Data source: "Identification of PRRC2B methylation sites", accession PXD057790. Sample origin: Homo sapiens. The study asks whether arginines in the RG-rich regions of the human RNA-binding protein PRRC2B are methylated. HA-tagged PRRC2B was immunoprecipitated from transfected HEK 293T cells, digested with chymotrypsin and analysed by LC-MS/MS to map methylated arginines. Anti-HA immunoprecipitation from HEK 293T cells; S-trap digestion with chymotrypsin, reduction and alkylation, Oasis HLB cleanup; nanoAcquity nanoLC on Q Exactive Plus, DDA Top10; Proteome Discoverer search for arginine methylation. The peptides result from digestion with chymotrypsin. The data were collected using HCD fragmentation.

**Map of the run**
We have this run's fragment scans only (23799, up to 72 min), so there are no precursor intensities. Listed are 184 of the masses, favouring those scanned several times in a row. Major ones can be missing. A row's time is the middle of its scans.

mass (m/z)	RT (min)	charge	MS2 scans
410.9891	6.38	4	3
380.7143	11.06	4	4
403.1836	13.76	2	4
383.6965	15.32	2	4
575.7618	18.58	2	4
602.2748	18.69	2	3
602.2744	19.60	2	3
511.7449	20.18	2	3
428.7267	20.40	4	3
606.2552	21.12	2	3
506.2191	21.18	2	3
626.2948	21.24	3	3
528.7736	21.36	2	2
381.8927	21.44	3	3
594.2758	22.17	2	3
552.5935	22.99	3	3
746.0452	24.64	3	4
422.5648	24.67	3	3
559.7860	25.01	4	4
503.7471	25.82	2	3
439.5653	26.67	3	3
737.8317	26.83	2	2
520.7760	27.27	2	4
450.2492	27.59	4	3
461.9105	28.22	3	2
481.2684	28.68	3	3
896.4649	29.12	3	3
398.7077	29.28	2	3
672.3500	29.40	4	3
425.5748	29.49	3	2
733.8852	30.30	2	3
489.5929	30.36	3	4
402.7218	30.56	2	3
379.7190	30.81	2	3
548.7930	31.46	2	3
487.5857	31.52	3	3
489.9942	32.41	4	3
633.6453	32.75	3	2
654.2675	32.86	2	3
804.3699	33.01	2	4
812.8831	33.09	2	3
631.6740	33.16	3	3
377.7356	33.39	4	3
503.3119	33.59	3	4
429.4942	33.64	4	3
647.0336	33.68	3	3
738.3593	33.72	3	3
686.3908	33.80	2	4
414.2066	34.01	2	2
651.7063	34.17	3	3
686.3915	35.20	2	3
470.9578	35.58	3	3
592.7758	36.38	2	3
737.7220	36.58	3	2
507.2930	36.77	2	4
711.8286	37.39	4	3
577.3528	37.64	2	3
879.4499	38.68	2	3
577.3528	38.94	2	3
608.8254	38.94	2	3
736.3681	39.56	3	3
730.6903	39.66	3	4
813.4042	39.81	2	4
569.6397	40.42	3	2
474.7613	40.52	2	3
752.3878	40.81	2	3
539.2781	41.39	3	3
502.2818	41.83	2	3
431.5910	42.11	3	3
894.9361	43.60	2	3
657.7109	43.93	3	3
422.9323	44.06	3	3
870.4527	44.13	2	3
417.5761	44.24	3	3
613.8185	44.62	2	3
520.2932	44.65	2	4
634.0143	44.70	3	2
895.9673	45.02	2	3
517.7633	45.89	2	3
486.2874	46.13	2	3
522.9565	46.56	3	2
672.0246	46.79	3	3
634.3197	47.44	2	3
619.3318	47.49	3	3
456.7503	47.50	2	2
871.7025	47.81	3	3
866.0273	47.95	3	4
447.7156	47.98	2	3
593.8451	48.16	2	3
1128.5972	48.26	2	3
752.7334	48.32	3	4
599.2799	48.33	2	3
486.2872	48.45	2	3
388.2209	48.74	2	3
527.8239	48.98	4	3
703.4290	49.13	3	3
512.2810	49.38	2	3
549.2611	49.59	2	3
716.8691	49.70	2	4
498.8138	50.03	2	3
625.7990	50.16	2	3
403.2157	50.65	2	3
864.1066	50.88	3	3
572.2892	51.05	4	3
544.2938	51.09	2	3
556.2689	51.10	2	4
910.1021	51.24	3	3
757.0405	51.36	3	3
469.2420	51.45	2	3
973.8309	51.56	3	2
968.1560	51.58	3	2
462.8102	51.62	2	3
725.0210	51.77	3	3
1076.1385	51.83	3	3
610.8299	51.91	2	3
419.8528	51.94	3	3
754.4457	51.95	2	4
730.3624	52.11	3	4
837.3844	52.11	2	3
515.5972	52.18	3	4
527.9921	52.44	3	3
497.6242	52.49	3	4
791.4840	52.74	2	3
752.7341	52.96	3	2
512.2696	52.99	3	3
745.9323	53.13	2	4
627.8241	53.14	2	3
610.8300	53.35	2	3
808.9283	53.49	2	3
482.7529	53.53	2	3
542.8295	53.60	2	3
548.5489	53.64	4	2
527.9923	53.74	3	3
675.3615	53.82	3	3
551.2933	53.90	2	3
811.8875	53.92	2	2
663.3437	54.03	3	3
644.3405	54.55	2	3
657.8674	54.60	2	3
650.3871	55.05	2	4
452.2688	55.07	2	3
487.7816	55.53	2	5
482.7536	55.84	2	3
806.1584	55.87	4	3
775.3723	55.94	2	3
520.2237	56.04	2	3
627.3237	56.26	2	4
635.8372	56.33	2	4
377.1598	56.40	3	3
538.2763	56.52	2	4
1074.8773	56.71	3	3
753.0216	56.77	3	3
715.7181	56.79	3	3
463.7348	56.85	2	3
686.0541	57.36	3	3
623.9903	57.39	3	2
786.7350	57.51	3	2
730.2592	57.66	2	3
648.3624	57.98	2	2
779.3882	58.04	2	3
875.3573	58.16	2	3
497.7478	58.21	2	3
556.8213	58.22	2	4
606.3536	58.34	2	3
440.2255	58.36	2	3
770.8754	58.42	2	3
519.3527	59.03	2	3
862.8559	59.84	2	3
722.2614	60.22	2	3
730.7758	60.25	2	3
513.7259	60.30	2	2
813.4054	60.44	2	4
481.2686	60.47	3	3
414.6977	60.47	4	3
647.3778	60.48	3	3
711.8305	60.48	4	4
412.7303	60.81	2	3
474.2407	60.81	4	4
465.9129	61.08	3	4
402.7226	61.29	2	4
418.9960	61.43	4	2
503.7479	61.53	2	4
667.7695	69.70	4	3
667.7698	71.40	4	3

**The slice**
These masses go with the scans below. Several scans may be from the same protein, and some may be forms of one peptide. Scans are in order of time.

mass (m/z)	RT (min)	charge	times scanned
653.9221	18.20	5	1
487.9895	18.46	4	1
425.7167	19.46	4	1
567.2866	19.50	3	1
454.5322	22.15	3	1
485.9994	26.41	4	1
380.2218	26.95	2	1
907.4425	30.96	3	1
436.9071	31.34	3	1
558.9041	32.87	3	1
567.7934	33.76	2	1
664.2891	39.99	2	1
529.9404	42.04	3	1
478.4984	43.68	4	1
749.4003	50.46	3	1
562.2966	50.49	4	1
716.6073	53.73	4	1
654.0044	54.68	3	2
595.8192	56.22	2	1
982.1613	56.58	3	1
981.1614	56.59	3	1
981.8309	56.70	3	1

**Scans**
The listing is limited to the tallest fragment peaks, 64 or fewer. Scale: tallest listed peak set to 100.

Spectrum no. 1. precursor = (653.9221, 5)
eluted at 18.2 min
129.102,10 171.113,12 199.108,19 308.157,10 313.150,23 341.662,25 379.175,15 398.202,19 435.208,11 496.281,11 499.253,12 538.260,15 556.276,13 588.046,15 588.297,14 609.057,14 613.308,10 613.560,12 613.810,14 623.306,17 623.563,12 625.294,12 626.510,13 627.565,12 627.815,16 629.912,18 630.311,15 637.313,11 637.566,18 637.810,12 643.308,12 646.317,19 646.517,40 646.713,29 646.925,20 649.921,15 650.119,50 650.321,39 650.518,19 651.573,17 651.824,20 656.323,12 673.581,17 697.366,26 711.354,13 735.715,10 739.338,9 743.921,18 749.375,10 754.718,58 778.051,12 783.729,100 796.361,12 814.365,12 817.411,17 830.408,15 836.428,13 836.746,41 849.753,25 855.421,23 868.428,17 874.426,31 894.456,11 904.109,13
Rank 1: TPAGATGSGGGTSGDSSKGEDKQDRNKEKKEAL selected as M+2 (confidence 90%)
Protein: Regulator of nonsense transcripts 3B (UPF3B, Q9BZI7)
Peak identities: [(743.921, "y12²⁺"), (496.281, "y12³⁺"), (894.456, "y15²⁺ +GED"), (697.366, "y18³⁺ +SSK"), (735.715, "y19³⁺ +D"), (754.718, "y20³⁺ +G"), (783.729, "y21³⁺ +S"), (817.411, "y22³⁺ +T"), (836.428, "y23³⁺ +G"), (855.421, "y24³⁺ +G"), (874.426, "y25³⁺ +G"), (199.108, "b2 +TP"), (398.202, "b5 +AGA"), (499.253, "b6 +T"), (556.276, "b7 +G"), (643.308, "b8 +S"), (814.365, "b11 +GGG"), (538.260, "b7-H2O"), (625.294, "b8-H2O"), (739.338, "b10-H2O"), (796.361, "b11-H2O"), (171.113, "a2"), (649.921, "precursor-H2O⁵⁺"), (650.119, "precursor-NH3⁵⁺"), (650.321, "precursor-NH3⁵⁺+i"), (650.518, "precursor-NH3⁵⁺+2i")]

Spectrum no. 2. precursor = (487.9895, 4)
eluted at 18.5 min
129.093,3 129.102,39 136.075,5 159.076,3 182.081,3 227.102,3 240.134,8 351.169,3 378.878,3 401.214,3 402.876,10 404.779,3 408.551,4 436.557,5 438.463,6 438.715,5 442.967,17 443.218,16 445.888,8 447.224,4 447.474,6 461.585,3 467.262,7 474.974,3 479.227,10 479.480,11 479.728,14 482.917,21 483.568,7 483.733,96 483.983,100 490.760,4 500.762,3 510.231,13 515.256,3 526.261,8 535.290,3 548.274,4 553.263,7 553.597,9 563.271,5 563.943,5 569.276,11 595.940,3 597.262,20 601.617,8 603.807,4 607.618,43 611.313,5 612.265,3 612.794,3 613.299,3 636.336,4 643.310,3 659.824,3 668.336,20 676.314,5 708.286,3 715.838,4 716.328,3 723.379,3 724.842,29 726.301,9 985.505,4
Rank 1: KDEKPKRPEDESGRDY (confidence 99%)
Protein: Regulator of nonsense transcripts 3B (UPF3B, Q9BZI7)
Peak identities: [(182.081, "y1 +Y"), (510.231, "y4 +GRD"), (597.262, "y5 +S"), (726.301, "y6 +E"), (612.265, "y10²⁺"), (676.314, "y11²⁺ +K"), (724.842, "y12²⁺ +P"), (483.568, "y12³⁺"), (526.261, "y13³⁺ +K"), (569.276, "y14³⁺ +E"), (607.618, "y15³⁺ +D"), (408.551, "b10³⁺"), (715.838, "y12-H2O²⁺"), (716.328, "y12-NH3²⁺"), (227.102, "b2-NH3"), (603.807, "b10-NH3²⁺"), (668.336, "b11-NH3²⁺"), (483.733, "precursor-NH3⁴⁺"), (723.379, "int PKRPED"), (136.075, "imm Y"), (483.983, "precursor-NH3⁴⁺+i")]

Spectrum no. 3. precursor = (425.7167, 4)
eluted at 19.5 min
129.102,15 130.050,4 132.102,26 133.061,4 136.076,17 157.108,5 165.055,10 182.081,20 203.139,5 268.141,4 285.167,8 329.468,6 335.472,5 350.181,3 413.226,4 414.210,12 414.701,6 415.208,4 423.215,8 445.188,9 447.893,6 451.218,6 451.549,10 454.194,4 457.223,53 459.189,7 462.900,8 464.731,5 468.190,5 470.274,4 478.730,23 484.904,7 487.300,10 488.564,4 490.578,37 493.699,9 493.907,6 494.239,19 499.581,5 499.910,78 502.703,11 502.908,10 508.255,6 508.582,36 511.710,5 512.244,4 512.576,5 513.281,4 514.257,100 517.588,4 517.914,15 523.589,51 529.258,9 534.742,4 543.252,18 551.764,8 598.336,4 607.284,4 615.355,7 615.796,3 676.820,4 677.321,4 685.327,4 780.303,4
Rank 1: RQEEREQEQRQAL (confidence 99%)
Protein: Small ribosomal subunit protein mS26 (MRPS26, Q9BYN8)
Peak identities: [(132.102, "y1 +L"), (203.139, "y2 +A"), (487.300, "y4 +RQ"), (615.355, "y5 +Q"), (285.167, "b2 +RQ"), (414.210, "b3 +E"), (543.252, "b4 +E"), (350.181, "b5²⁺ +R"), (414.701, "b6²⁺ +E"), (478.730, "b7²⁺ +Q"), (607.284, "b9²⁺ +EQ"), (685.327, "b10²⁺ +R"), (457.223, "b10³⁺"), (499.910, "b11³⁺ +Q"), (523.589, "b12³⁺ +A"), (470.274, "y4-NH3"), (598.336, "y5-NH3"), (268.141, "b2-NH3"), (534.742, "b8-NH3²⁺"), (676.820, "b10-NH3²⁺"), (413.226, "int QRQ"), (677.321, "b10-NH3²⁺+i")]

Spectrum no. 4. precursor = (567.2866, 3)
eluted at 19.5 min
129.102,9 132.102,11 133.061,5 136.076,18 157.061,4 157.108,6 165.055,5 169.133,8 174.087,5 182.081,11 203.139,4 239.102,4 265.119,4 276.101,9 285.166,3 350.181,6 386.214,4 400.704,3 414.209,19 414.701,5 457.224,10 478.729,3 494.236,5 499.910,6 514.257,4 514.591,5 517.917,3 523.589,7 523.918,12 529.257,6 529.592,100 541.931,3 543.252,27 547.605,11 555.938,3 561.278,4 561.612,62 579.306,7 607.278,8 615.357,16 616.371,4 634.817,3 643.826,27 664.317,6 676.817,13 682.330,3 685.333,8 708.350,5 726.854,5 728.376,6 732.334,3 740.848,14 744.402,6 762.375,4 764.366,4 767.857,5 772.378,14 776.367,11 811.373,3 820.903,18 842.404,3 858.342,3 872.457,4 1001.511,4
Same neutral mass as scan 3, in a different charge state and at about the same time. Shared peaks include that scan's b5²⁺, b6²⁺, b7²⁺, b9²⁺, b10²⁺, y1, y2 and y5.
Rank 1: RQEEREQEQRQAL (confidence 99%)
Protein: Small ribosomal subunit protein mS26 (MRPS26, Q9BYN8)
Peak identities: [(132.102, "y1 +L"), (203.139, "y2 +A"), (615.357, "y5 +QRQ"), (744.402, "y6 +E"), (872.457, "y7 +Q"), (1001.511, "y8 +E"), (579.306, "y9²⁺ +R"), (643.826, "y10²⁺ +E"), (708.350, "y11²⁺ +E"), (772.378, "y12²⁺ +Q"), (285.166, "b2 +RQ"), (414.209, "b3 +E"), (543.252, "b4 +E"), (350.181, "b5²⁺ +R"), (414.701, "b6²⁺ +E"), (478.729, "b7²⁺ +Q"), (607.278, "b9²⁺ +EQ"), (685.333, "b10²⁺ +R"), (634.817, "y10-H2O²⁺"), (682.330, "b5-NH3"), (811.373, "b6-NH3"), (676.817, "b10-NH3²⁺"), (740.848, "b11-NH3²⁺"), (776.367, "b12-NH3²⁺"), (386.214, "a3"), (561.278, "precursor-H2O³⁺"), (561.612, "precursor-NH3³⁺")]

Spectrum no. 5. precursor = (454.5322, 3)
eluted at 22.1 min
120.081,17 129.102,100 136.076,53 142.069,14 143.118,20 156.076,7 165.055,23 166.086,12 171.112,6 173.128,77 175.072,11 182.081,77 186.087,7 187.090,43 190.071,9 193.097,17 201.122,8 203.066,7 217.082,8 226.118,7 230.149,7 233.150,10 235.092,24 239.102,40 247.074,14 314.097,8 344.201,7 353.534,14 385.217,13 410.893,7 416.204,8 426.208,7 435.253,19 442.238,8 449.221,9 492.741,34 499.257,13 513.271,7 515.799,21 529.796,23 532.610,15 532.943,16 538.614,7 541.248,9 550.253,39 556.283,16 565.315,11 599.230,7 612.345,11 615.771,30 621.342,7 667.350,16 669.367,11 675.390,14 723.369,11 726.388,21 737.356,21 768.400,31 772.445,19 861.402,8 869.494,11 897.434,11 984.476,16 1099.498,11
Rank 1: MMDSETGRSKGY (confidence 99%)
Protein: RNA-binding protein 39 (RBM39, Q14498)
Peak identities: [(182.081, "y1 +Y"), (239.102, "y2 +G"), (667.350, "y6"), (768.400, "y7 +T"), (897.434, "y8 +E"), (449.221, "y8²⁺"), (984.476, "y9 +S"), (492.741, "y9²⁺"), (1099.498, "y10 +D"), (550.253, "y10²⁺"), (615.771, "y11²⁺ +M"), (541.248, "y10-H2O²⁺"), (235.092, "a2"), (136.076, "imm Y")]

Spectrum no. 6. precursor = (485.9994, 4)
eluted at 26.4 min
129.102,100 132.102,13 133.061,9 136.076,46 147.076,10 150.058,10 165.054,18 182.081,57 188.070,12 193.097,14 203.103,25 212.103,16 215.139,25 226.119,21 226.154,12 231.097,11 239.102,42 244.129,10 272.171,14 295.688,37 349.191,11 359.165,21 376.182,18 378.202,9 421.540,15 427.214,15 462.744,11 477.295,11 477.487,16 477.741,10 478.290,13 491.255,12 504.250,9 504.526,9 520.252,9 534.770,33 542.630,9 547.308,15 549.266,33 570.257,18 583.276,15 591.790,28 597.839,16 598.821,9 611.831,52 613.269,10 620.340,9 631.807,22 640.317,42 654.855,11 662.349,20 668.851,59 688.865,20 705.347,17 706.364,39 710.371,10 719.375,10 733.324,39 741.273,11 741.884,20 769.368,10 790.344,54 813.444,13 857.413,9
Rank 1: KYQELPNSGPPHDRRF (confidence 99%)
Protein: Interferon-induced, double-stranded RNA-activated protein kinase (EIF2AK2, P19525)
Peak identities: [(478.290, "y3 +RRF"), (244.129, "y5³⁺ +HD"), (462.744, "y7²⁺ +PP"), (491.255, "y8²⁺ +G"), (534.770, "y9²⁺ +S"), (591.790, "y10²⁺ +N"), (640.317, "y11²⁺ +P"), (427.214, "y11³⁺"), (549.266, "b4"), (662.349, "b5 +L"), (583.276, "y10-NH3²⁺"), (631.807, "y11-NH3²⁺"), (136.076, "imm Y")]

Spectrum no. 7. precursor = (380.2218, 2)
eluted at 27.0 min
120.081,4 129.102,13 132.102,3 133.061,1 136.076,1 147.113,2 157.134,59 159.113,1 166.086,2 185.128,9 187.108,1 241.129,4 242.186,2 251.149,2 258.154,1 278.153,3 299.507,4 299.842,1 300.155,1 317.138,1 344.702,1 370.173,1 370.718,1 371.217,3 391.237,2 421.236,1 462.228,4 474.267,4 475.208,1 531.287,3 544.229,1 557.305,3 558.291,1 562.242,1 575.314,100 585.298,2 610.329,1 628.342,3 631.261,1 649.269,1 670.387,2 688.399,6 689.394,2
Rank 1: AITREGL (confidence 95%)
Protein: Small ribosomal subunit protein mS26 (MRPS26, Q9BYN8) (or a close relative)
Peak identities: [(132.102, "y1 +L"), (474.267, "y4 +REG"), (575.314, "y5 +T"), (688.399, "y6 +I"), (344.702, "y6²⁺"), (185.128, "b2 +AI"), (628.342, "b6"), (300.155, "y3-H2O"), (557.305, "y5-H2O"), (558.291, "y5-NH3"), (670.387, "y6-H2O"), (610.329, "b6-H2O"), (157.134, "a2"), (371.217, "precursor-H2O²⁺"), (258.154, "int TR")]

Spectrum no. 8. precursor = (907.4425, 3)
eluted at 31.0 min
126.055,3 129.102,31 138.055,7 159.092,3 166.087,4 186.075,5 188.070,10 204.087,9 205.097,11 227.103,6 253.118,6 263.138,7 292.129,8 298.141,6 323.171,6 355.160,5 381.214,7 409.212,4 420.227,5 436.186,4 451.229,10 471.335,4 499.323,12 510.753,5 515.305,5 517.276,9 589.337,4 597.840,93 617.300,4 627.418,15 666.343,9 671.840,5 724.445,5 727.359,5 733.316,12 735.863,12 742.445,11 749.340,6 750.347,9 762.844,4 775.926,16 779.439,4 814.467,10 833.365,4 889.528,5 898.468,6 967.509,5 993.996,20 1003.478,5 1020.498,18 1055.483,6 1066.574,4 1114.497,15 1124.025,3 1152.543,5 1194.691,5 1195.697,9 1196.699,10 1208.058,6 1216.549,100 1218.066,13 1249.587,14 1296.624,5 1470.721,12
Rank 1: NKQHQQQQPPQQPPPPQPEASGSW selected as M+1 (confidence 90%)
Protein: Trinucleotide repeat-containing gene 6B protein (TNRC6B, Q9UPQ9)
Peak identities: [(205.097, "y1 +W"), (292.129, "y2 +S"), (436.186, "y4 +SG"), (733.316, "y7 +PEA"), (1055.483, "y10 +PPQ"), (1152.543, "y11 +P"), (1249.587, "y12 +P"), (1020.498, "b8"), (510.753, "b8²⁺"), (671.840, "b11²⁺ +PPQ"), (1470.721, "b12 +Q"), (735.863, "b12²⁺"), (993.996, "b17²⁺"), (1003.478, "b8-NH3"), (727.359, "b12-NH3²⁺"), (298.141, "int PEA"), (323.171, "int QPP"), (355.160, "int QPE"), (420.227, "int QPPP"), (451.229, "int QQPP"), (517.276, "int PPPPQ"), (159.092, "imm W")]

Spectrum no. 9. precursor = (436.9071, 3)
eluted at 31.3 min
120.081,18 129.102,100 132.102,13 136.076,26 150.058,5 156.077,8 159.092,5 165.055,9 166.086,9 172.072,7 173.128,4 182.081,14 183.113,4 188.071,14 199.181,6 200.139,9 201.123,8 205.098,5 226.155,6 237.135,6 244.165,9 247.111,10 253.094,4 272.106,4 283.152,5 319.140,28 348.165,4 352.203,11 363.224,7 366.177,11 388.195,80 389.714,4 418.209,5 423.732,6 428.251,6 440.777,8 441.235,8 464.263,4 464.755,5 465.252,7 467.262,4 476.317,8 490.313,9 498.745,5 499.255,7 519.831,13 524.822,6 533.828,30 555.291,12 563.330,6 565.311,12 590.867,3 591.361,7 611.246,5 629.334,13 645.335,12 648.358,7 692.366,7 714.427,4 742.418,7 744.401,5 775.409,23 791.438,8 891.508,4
Rank 1: AKLDHVNIVHY (confidence 99%)
Protein: Interferon-induced, double-stranded RNA-activated protein kinase (EIF2AK2, P19525)
Peak identities: [(182.081, "y1 +Y"), (319.140, "y2 +H"), (418.209, "y3 +V"), (645.335, "y5 +NI"), (744.401, "y6 +V"), (441.235, "y7²⁺ +H"), (498.745, "y8²⁺ +D"), (555.291, "y9²⁺ +L"), (200.139, "b2 +AK"), (428.251, "b4 +LD"), (565.311, "b5 +H"), (389.714, "b7²⁺ +VN"), (891.508, "b8 +I"), (183.113, "b2-NH3"), (366.177, "int LDH"), (464.263, "int HVNI"), (136.076, "imm Y")]

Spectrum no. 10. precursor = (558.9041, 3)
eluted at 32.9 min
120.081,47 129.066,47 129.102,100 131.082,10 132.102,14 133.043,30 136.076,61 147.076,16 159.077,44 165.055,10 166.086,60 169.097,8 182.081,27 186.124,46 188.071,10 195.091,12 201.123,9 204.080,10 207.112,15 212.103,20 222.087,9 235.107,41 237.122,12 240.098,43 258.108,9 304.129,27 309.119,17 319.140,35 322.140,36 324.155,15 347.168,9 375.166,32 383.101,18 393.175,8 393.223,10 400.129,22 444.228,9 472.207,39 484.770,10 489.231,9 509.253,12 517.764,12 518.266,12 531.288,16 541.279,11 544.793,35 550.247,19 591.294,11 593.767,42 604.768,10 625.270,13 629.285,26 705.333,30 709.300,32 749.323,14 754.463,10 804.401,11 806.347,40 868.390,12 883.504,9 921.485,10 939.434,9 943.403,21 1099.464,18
Rank 1: EQC(+57.02)ASGVHGPEGFHY (confidence 99%)
Protein: Interferon-induced, double-stranded RNA-activated protein kinase (EIF2AK2, P19525)
Peak identities: [(182.081, "y1 +Y"), (319.140, "y2 +H"), (749.323, "y6"), (375.166, "y6²⁺"), (806.347, "y7 +G"), (943.403, "y8 +H"), (472.207, "y8²⁺"), (550.247, "y10²⁺ +GV"), (593.767, "y11²⁺ +S"), (629.285, "y12²⁺ +A"), (709.300, "y13²⁺ +C(+57.02)"), (258.108, "b2 +EQ"), (240.098, "b2-H2O"), (400.129, "b3-H2O"), (120.081, "imm F"), (133.043, "imm C(cam)"), (136.076, "imm Y")]

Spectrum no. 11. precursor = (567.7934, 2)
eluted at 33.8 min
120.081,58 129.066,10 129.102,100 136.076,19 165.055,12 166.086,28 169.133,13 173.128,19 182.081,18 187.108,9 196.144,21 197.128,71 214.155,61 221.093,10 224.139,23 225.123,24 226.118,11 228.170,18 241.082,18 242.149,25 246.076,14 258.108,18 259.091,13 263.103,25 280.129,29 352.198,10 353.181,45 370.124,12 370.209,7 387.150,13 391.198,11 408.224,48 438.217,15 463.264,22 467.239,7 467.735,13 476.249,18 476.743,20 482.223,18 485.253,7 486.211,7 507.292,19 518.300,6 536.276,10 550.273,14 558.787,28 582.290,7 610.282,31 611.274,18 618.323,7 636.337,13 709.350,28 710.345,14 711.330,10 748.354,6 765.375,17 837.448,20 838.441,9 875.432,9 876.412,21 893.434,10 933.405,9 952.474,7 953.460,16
Rank 1: QLQEEVKNF (confidence 99%)
Protein: Small ribosomal subunit protein mS26 (MRPS26, Q9BYN8)
Peak identities: [(166.086, "y1 +F"), (280.129, "y2 +N"), (408.224, "y3 +K"), (507.292, "y4 +V"), (636.337, "y5 +E"), (765.375, "y6 +E"), (893.434, "y7 +Q"), (242.149, "b2 +QL"), (370.209, "b3 +Q"), (485.253, "b8²⁺"), (263.103, "y2-NH3"), (391.198, "y3-NH3"), (618.323, "y5-H2O"), (748.354, "y6-NH3"), (875.432, "y7-H2O"), (876.412, "y7-NH3"), (438.217, "y7-H2O²⁺"), (224.139, "b2-H2O"), (225.123, "b2-NH3"), (352.198, "b3-H2O"), (353.181, "b3-NH3"), (482.223, "b4-NH3"), (610.282, "b5-H2O"), (709.350, "b6-H2O"), (837.448, "b7-H2O"), (952.474, "b8-NH3"), (476.249, "b8-H2O²⁺"), (476.743, "b8-NH3²⁺"), (214.155, "a2"), (558.787, "precursor-H2O²⁺"), (228.170, "int VK"), (241.082, "int EE-H2O"), (258.108, "int QE"), (259.091, "int EE"), (387.150, "int QEE"), (120.081, "imm F")]

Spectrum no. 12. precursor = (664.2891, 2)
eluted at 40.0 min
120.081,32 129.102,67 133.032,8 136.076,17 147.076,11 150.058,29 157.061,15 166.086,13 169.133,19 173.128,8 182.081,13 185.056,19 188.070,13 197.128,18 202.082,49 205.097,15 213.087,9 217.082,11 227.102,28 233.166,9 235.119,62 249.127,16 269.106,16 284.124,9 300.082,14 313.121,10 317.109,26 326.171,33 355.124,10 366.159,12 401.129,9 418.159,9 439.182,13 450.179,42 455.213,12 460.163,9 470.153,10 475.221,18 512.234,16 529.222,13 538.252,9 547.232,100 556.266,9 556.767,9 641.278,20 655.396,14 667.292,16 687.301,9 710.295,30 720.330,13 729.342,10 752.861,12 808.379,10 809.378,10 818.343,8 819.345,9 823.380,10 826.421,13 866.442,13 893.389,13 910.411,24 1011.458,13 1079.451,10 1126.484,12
Rank 1: SNDTSLYPHMY (confidence 90%)
Protein: Regulator of nonsense transcripts 3B (UPF3B, Q9BZI7)
Peak identities: [(182.081, "y1 +Y"), (313.121, "y2 +M"), (450.179, "y3 +H"), (547.232, "y4 +P"), (710.295, "y5 +Y"), (823.380, "y6 +L"), (910.411, "y7 +S"), (1011.458, "y8 +T"), (1126.484, "y9 +D"), (202.082, "b2 +SN"), (317.109, "b3 +D"), (418.159, "b4 +T"), (529.222, "y4-H2O"), (185.056, "b2-NH3"), (300.082, "b3-NH3"), (401.129, "b4-NH3"), (366.159, "int PHM"), (136.076, "imm Y")]

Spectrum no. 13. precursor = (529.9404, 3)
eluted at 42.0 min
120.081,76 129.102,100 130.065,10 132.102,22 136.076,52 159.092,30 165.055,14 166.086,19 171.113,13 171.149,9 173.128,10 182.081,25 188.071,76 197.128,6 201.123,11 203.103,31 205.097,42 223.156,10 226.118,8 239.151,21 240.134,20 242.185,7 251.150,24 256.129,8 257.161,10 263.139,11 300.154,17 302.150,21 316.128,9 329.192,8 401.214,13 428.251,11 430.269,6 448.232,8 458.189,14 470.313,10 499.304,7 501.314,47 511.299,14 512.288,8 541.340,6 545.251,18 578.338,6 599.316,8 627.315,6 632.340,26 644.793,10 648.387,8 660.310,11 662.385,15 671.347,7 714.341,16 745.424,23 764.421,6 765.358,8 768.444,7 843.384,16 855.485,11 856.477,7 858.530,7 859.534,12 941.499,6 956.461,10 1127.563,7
Rank 1: KQPTGSDELKIGEW (confidence 99%)
Protein: Trinucleotide repeat-containing gene 6B protein (TNRC6B, Q9UPQ9)
Peak identities: [(205.097, "y1 +W"), (632.340, "y5"), (745.424, "y6 +L"), (257.161, "b2 +KQ"), (599.316, "b6"), (714.341, "b7 +D"), (843.384, "b8 +E"), (956.461, "b9 +L"), (316.128, "y2-H2O"), (239.151, "b2-H2O"), (240.134, "b2-NH3"), (120.081, "b2-H2O²⁺"), (256.129, "int PTG"), (300.154, "int IGE"), (428.251, "int KIGE"), (458.189, "int PTGSD"), (159.092, "imm W")]

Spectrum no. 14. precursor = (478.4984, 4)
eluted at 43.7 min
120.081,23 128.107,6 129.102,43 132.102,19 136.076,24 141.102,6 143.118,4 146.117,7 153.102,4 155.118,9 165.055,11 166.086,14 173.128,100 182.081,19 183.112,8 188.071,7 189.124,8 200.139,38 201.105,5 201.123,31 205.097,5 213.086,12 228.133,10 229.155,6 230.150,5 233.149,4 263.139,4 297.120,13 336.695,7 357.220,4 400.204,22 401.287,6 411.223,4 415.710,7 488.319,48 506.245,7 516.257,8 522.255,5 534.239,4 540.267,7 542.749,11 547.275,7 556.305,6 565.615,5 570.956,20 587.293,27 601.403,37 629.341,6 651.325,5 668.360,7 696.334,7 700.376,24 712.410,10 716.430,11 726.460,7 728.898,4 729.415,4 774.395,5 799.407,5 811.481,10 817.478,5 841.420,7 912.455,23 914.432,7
Rank 1: SLAPRFDLPDMKETKY (confidence 99%)
Protein: Interferon-induced, double-stranded RNA-activated protein kinase (EIF2AK2, P19525)
Peak identities: [(182.081, "y1 +Y"), (411.223, "y3 +TK"), (540.267, "y4 +E"), (668.360, "y5 +K"), (799.407, "y6 +M"), (400.204, "y6²⁺"), (914.432, "y7 +D"), (506.245, "y8²⁺ +P"), (547.275, "y13³⁺"), (570.956, "y14³⁺ +A"), (201.123, "b2 +SL"), (336.695, "b6²⁺"), (522.255, "y4-H2O"), (183.112, "b2-H2O"), (173.128, "a2"), (516.257, "int PRFD"), (629.341, "int PRFDL"), (120.081, "imm F"), (136.076, "imm Y")]

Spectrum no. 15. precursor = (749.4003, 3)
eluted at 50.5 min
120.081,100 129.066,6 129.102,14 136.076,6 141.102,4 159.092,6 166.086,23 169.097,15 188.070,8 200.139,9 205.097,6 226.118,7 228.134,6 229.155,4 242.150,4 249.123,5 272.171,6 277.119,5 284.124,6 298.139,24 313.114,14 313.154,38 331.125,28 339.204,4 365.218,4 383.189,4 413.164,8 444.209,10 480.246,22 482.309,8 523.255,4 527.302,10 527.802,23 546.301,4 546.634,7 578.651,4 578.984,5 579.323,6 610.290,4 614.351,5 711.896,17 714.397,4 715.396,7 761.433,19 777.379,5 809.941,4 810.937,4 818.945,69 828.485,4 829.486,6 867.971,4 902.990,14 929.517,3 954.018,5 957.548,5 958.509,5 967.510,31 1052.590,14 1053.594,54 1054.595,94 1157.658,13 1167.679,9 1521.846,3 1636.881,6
Rank 1: AKSKIERVNMPPAVDPAEFF (confidence 90%)
Protein: Small ribosomal subunit protein mS26 (MRPS26, Q9BYN8)
Peak identities: [(166.086, "y1 +F"), (313.154, "y2 +F"), (610.290, "y5 +PAE"), (200.139, "b2 +AK"), (579.323, "b10²⁺"), (711.896, "b13²⁺ +PPA"), (1521.846, "b14 +V"), (761.433, "b14²⁺"), (1636.881, "b15 +D"), (818.945, "b15²⁺"), (902.990, "b17²⁺ +PA"), (967.510, "b18²⁺ +E"), (809.941, "b15-H2O²⁺"), (958.509, "b18-H2O²⁺"), (141.102, "int PA-CO"), (169.097, "int PA"), (249.123, "int EF-CO"), (277.119, "int EF"), (284.124, "int DPA"), (298.139, "int PAE"), (365.218, "int PPAV"), (383.189, "int PAVD"), (413.164, "int DPAE"), (480.246, "int PPAVD"), (120.081, "imm F")]

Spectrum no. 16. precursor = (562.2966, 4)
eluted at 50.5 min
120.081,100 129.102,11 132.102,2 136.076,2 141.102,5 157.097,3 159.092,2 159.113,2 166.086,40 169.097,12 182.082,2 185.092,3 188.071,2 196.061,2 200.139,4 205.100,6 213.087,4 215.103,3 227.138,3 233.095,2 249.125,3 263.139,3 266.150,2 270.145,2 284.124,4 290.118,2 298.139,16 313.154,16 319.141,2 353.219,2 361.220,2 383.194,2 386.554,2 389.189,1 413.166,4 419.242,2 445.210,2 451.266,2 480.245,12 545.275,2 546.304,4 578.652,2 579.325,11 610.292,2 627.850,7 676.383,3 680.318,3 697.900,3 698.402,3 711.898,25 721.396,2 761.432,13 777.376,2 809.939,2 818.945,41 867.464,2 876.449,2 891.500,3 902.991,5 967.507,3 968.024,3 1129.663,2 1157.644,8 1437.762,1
The same neutral mass as scan 15, at another charge and at about the same time. Recurring here: that scan's b13²⁺, b14²⁺, b15²⁺, b17²⁺, b18²⁺, y1, y2 and y5.
Rank 1: AKSKIERVNMPPAVDPAEFF (confidence 99%)
Protein: Small ribosomal subunit protein mS26 (MRPS26, Q9BYN8)
Peak identities: [(166.086, "y1 +F"), (313.154, "y2 +F"), (610.292, "y5 +PAE"), (200.139, "b2 +AK"), (1157.644, "b10"), (579.325, "b10²⁺"), (386.554, "b10³⁺"), (627.850, "b11²⁺ +P"), (676.383, "b12²⁺ +P"), (711.898, "b13²⁺ +A"), (761.432, "b14²⁺ +V"), (818.945, "b15²⁺ +D"), (546.304, "b15³⁺"), (867.464, "b16²⁺ +P"), (578.652, "b16³⁺"), (902.991, "b17²⁺ +A"), (967.507, "b18²⁺ +E"), (270.145, "b3-NH3"), (809.939, "b15-H2O²⁺"), (141.102, "int PA-CO"), (169.097, "int PA"), (185.092, "int DP-CO"), (213.087, "int DP"), (215.103, "int VD"), (266.150, "int PPA"), (284.124, "int DPA"), (298.139, "int PAE"), (383.194, "int PAVD"), (413.166, "int DPAE"), (445.210, "int PAEF"), (480.245, "int PPAVD"), (120.081, "imm F")]

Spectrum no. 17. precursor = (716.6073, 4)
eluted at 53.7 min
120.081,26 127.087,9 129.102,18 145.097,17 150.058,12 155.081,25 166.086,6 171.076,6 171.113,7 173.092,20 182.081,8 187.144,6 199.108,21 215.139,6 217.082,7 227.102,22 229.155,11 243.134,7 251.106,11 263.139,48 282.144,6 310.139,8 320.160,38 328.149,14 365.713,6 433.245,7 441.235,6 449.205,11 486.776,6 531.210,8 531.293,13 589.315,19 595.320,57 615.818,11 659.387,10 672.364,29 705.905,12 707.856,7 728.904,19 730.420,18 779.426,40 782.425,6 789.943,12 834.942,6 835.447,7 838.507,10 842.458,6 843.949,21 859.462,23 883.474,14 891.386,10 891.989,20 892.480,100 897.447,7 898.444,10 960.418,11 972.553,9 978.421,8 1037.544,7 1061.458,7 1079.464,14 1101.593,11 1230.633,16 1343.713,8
Rank 1: ATDNEKMTSTPETLLEEIEAKNREL selected as M+1 (confidence 99%)
Protein: Regulator of nonsense transcripts 3B (UPF3B, Q9BZI7)
Peak identities: [(531.293, "y4"), (659.387, "y5 +K"), (730.420, "y6 +A"), (365.713, "y6²⁺"), (859.462, "y7 +E"), (972.553, "y8 +I"), (486.776, "y8²⁺"), (1101.593, "y9 +E"), (1230.633, "y10 +E"), (615.818, "y10²⁺"), (1343.713, "y11 +L"), (672.364, "y11²⁺"), (728.904, "y12²⁺ +L"), (779.426, "y13²⁺ +T"), (843.949, "y14²⁺ +E"), (892.480, "y15²⁺ +P"), (595.320, "y15³⁺"), (897.447, "y23³⁺"), (173.092, "b2 +AT"), (531.210, "b5 +DNE"), (891.386, "b8 +KMT"), (978.421, "b9 +S"), (1079.464, "b10 +T"), (243.134, "y2-H2O"), (834.942, "y14-H2O²⁺"), (835.447, "y14-NH3²⁺"), (883.474, "y15-H2O²⁺"), (155.081, "b2-H2O"), (960.418, "b9-H2O"), (1061.458, "b10-H2O"), (145.097, "a2"), (171.113, "int TP-CO"), (187.144, "int TL-CO"), (199.108, "int TP"), (215.139, "int TL"), (217.082, "int TD"), (227.102, "int PE"), (310.139, "int TPE-H2O"), (328.149, "int TPE"), (441.235, "int PETL")]

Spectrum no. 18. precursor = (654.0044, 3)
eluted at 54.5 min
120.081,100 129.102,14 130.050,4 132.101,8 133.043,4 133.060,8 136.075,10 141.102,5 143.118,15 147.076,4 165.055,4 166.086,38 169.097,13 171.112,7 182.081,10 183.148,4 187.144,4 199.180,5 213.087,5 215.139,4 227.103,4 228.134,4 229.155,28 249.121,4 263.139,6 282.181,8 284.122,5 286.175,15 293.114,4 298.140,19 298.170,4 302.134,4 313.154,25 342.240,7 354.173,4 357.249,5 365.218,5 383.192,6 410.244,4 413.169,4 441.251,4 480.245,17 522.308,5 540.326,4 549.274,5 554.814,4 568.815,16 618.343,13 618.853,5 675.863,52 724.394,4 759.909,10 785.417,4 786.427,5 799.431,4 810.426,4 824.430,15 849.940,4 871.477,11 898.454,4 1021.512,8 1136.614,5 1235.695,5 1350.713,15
Against scan 16, this peptide measures about 286.17 Da lighter. The peaks in common include scan 16's y1 and y2. Moved by the same mass, divided by the ion's charge: scan 16's b10 to 871.477 (b7 here), b13²⁺ to 568.815 (b10²⁺ here), b14²⁺ to 618.343 (b11²⁺ here), b15²⁺ to 675.863 (b12²⁺ here), b16²⁺ to 724.394 (b13²⁺ here).
Rank 1: KIERVNMPPAVDPAEFF (confidence 99%)
Protein: Small ribosomal subunit protein mS26 (MRPS26, Q9BYN8)
Peak identities: [(166.086, "y1 +F"), (313.154, "y2 +F"), (871.477, "b7"), (1136.614, "b10 +PPA"), (568.815, "b10²⁺"), (1235.695, "b11 +V"), (618.343, "b11²⁺"), (1350.713, "b12 +D"), (675.863, "b12²⁺"), (724.394, "b13²⁺ +P"), (759.909, "b14²⁺ +A"), (824.430, "b15²⁺ +E"), (141.102, "int PA-CO"), (143.118, "int AV-CO"), (169.097, "int PA"), (171.112, "int AV"), (213.087, "int DP"), (284.122, "int DPA"), (298.140, "int PAE"), (365.218, "int PPAV"), (383.192, "int PAVD"), (413.169, "int DPAE"), (480.245, "int PPAVD"), (120.081, "imm F")]

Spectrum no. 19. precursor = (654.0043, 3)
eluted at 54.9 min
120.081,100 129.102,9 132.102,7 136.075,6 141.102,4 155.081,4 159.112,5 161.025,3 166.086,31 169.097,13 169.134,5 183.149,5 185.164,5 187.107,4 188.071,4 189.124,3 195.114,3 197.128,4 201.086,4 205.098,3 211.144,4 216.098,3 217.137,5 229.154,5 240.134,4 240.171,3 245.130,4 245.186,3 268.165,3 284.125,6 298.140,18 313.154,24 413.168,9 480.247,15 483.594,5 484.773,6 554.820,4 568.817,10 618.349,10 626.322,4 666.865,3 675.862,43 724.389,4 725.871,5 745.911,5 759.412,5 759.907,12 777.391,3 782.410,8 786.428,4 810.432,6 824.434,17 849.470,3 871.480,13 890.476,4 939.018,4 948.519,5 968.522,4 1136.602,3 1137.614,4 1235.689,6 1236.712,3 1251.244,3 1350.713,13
Same precursor as scan 18 and at about the same time. Recurring here: that scan's b11²⁺, b12, b12²⁺, b13²⁺, b14²⁺, b15²⁺, y1 and y2.
Rank 1: KIERVNMPPAVDPAEFF (confidence 99%)
Protein: Small ribosomal subunit protein mS26 (MRPS26, Q9BYN8)
Peak identities: [(166.086, "y1 +F"), (313.154, "y2 +F"), (871.480, "b7"), (484.773, "b8²⁺ +P"), (568.817, "b10²⁺ +PA"), (1235.689, "b11 +V"), (618.349, "b11²⁺"), (1350.713, "b12 +D"), (675.862, "b12²⁺"), (724.389, "b13²⁺ +P"), (759.907, "b14²⁺ +A"), (824.434, "b15²⁺ +E"), (141.102, "int PA-CO"), (169.097, "int PA"), (195.114, "int PP"), (201.086, "int AE"), (268.165, "int PAV"), (284.125, "int DPA"), (298.140, "int PAE"), (413.168, "int DPAE"), (480.247, "int PPAVD"), (120.081, "imm F")]

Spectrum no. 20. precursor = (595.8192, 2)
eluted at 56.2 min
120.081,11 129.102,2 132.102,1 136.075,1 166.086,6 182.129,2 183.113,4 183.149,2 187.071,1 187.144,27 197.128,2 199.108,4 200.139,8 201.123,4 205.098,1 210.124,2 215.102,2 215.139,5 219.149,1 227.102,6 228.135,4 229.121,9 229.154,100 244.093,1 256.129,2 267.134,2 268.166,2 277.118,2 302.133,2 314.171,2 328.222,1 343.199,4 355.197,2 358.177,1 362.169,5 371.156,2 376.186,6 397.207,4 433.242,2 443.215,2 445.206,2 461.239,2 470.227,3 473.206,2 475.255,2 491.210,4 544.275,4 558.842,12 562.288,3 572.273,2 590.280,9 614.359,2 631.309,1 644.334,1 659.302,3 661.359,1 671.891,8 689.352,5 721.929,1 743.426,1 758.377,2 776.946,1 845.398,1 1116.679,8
Rank 1: VEFVDVSSVPL (confidence 99%)
Protein: RNA-binding protein 39 (RBM39, Q14498)
Peak identities: [(132.102, "y1 +L"), (229.154, "y2 +P"), (328.222, "y3 +V"), (229.121, "b2 +VE"), (376.186, "b3 +F"), (475.255, "b4 +V"), (590.280, "b5 +D"), (689.352, "b6 +V"), (358.177, "b3-H2O"), (572.273, "b5-H2O"), (758.377, "b7-H2O"), (845.398, "b8-H2O"), (201.123, "a2"), (562.288, "a5"), (661.359, "a6"), (197.128, "int VP"), (215.102, "int VD"), (277.118, "int EF"), (302.133, "int DVS"), (314.171, "int VDV"), (362.169, "int FVD"), (461.239, "int FVDV"), (491.210, "int EFVD"), (120.081, "imm F")]

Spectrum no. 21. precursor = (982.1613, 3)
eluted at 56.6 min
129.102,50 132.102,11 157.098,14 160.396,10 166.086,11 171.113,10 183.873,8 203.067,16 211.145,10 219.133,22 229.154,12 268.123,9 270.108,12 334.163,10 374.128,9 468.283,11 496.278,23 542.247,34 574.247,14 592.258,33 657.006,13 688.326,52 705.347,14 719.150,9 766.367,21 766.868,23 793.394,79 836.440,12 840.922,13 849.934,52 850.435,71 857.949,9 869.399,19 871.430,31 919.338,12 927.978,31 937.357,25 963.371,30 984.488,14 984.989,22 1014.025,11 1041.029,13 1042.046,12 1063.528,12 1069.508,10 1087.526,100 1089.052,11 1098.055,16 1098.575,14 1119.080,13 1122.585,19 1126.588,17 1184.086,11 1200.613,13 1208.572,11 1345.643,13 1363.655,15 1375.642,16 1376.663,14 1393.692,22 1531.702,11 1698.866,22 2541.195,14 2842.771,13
Rank 1: GVPTVEDPHRMGSPAPLLPGDLLGGGSDSI selected as M+3 (confidence 90%)
Protein: Trinucleotide repeat-containing gene 6B protein (TNRC6B, Q9UPQ9)
Peak identities: [(132.102, "y1 +I"), (219.133, "y2 +S"), (334.163, "y3 +D"), (592.258, "y7"), (705.347, "y8 +L"), (1087.526, "y12"), (1200.613, "y13 +L"), (1122.585, "y23²⁺"), (157.098, "b2 +GV"), (1363.655, "b13"), (1531.702, "b15 +PA"), (766.367, "b15²⁺"), (871.430, "b17²⁺ +PL"), (927.978, "b18²⁺ +L"), (1119.080, "b22²⁺"), (574.247, "y7-H2O"), (1069.508, "y12-H2O"), (1345.643, "b13-H2O"), (129.102, "a2"), (270.108, "int PGD"), (496.278, "int PGDLL"), (542.247, "int PTVED"), (766.868, "b15²⁺+i")]

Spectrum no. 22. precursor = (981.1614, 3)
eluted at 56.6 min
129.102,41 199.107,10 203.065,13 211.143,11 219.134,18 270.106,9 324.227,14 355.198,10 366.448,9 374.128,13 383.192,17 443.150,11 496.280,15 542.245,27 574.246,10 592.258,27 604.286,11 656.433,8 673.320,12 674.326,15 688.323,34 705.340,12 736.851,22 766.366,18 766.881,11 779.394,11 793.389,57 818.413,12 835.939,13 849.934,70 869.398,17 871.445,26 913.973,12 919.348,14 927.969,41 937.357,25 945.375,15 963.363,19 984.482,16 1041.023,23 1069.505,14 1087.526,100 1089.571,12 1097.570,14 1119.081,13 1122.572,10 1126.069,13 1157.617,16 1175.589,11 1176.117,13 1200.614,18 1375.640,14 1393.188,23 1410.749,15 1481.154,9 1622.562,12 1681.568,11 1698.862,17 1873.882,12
Rank 1: GVPTVEDPHRMGSPAPLLPGDLLGGGSDSI (confidence 90%)
Protein: Trinucleotide repeat-containing gene 6B protein (TNRC6B, Q9UPQ9)
Peak identities: [(219.134, "y2 +SI"), (592.258, "y7"), (705.340, "y8 +L"), (818.413, "y9 +L"), (1087.526, "y12 +PGD"), (1200.614, "y13 +L"), (1410.749, "y15 +PL"), (1122.572, "y23²⁺"), (1393.188, "y28²⁺"), (355.198, "b4"), (766.366, "b15²⁺"), (871.445, "b17²⁺ +PL"), (927.969, "b18²⁺ +L"), (1119.081, "b22²⁺"), (574.246, "y7-H2O"), (1069.505, "y12-H2O"), (673.320, "b13-H2O²⁺"), (129.102, "a2"), (270.106, "int PGD"), (324.227, "int PLL"), (383.192, "int LPGD"), (496.280, "int PGDLL"), (542.245, "int PTVED")]

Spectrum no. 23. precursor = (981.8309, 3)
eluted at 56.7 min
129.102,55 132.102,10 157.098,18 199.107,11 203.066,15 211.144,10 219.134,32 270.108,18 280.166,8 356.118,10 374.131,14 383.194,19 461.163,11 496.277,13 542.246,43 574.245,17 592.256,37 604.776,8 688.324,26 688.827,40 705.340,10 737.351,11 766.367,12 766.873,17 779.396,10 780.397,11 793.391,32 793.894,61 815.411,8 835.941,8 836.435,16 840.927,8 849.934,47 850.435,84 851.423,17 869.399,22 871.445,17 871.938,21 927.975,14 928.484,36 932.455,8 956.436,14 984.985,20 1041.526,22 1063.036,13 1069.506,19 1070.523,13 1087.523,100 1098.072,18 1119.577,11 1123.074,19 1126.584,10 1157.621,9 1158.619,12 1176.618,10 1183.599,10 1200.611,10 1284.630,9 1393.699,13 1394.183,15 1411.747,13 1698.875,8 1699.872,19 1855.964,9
Rank 1: GVPTVEDPHRMGSPAPLLPGDLLGGGSDSI selected as M+2 (confidence 90%)
Protein: Trinucleotide repeat-containing gene 6B protein (TNRC6B, Q9UPQ9)
Peak identities: [(132.102, "y1 +I"), (219.134, "y2 +S"), (592.256, "y7"), (705.340, "y8 +L"), (1087.523, "y12"), (1200.611, "y13 +L"), (157.098, "b2 +GV"), (932.455, "b9"), (766.367, "b15²⁺"), (871.445, "b17²⁺ +PL"), (927.975, "b18²⁺ +L"), (574.245, "y7-H2O"), (1069.506, "y12-H2O"), (1070.523, "b10-H2O"), (129.102, "a2"), (270.108, "int PGD"), (383.194, "int LPGD"), (496.277, "int PGDLL"), (542.246, "int PTVED"), (766.873, "b15²⁺+i"), (928.484, "b18²⁺+i")]

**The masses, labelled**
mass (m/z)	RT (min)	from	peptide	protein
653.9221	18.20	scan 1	TPAGATGSGGGTSGDSSKGEDKQDRNKEKKEAL selected as M+2	UPF3B
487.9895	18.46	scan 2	KDEKPKRPEDESGRDY	UPF3B
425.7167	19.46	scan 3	RQEEREQEQRQAL	MRPS26
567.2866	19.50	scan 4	RQEEREQEQRQAL	MRPS26
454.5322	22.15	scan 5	MMDSETGRSKGY	RBM39
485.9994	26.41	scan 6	KYQELPNSGPPHDRRF	EIF2AK2
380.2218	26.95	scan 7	AITREGL	MRPS26 (or a close relative)
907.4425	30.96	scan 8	NKQHQQQQPPQQPPPPQPEASGSW selected as M+1	TNRC6B
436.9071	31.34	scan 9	AKLDHVNIVHY	EIF2AK2
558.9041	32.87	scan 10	EQC(+57.02)ASGVHGPEGFHY	EIF2AK2
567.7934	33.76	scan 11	QLQEEVKNF	MRPS26
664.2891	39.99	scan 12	SNDTSLYPHMY	UPF3B
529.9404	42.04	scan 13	KQPTGSDELKIGEW	TNRC6B
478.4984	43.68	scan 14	SLAPRFDLPDMKETKY	EIF2AK2
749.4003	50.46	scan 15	AKSKIERVNMPPAVDPAEFF	MRPS26
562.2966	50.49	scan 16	AKSKIERVNMPPAVDPAEFF	MRPS26
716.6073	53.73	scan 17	ATDNEKMTSTPETLLEEIEAKNREL selected as M+1	UPF3B
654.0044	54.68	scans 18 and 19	KIERVNMPPAVDPAEFF	MRPS26
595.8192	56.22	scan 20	VEFVDVSSVPL	RBM39
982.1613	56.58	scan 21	GVPTVEDPHRMGSPAPLLPGDLLGGGSDSI selected as M+3	TNRC6B
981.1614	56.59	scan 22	GVPTVEDPHRMGSPAPLLPGDLLGGGSDSI	TNRC6B
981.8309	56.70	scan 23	GVPTVEDPHRMGSPAPLLPGDLLGGGSDSI selected as M+2	TNRC6B

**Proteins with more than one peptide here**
- Scans 1, 2, 12 and 17: 4 peptides of Regulator of nonsense transcripts 3B (UPF3B, Q9BZI7). These scans cover residues 18-50, 84-94, 168-192 and 330-345 of its 483 residues.
- Scans 3, 4, 7, 11, 15, 16, 18 and 19: 5 peptides of Small ribosomal subunit protein mS26 (MRPS26, Q9BYN8). These scans cover residues 35-54, 125-137, 159-167 and 190-196 of its 205 residues. 1 of the peptides could also come from a close relative.
- Scans 5 and 20: 2 peptides of RNA-binding protein 39 (RBM39, Q14498). These scans cover residues 199-209 and 282-293 of its 530 residues.
- Scans 6, 9, 10 and 14: 4 peptides of Interferon-induced, double-stranded RNA-activated protein kinase (EIF2AK2, P19525). These scans cover residues 26-41, 119-133, 242-257 and 313-323 of its 551 residues.
- Scans 8, 13, 21, 22 and 23: 3 peptides of Trinucleotide repeat-containing gene 6B protein (TNRC6B, Q9UPQ9). These scans cover residues 512-525, 817-840 and 1804-1833 of its 1833 residues.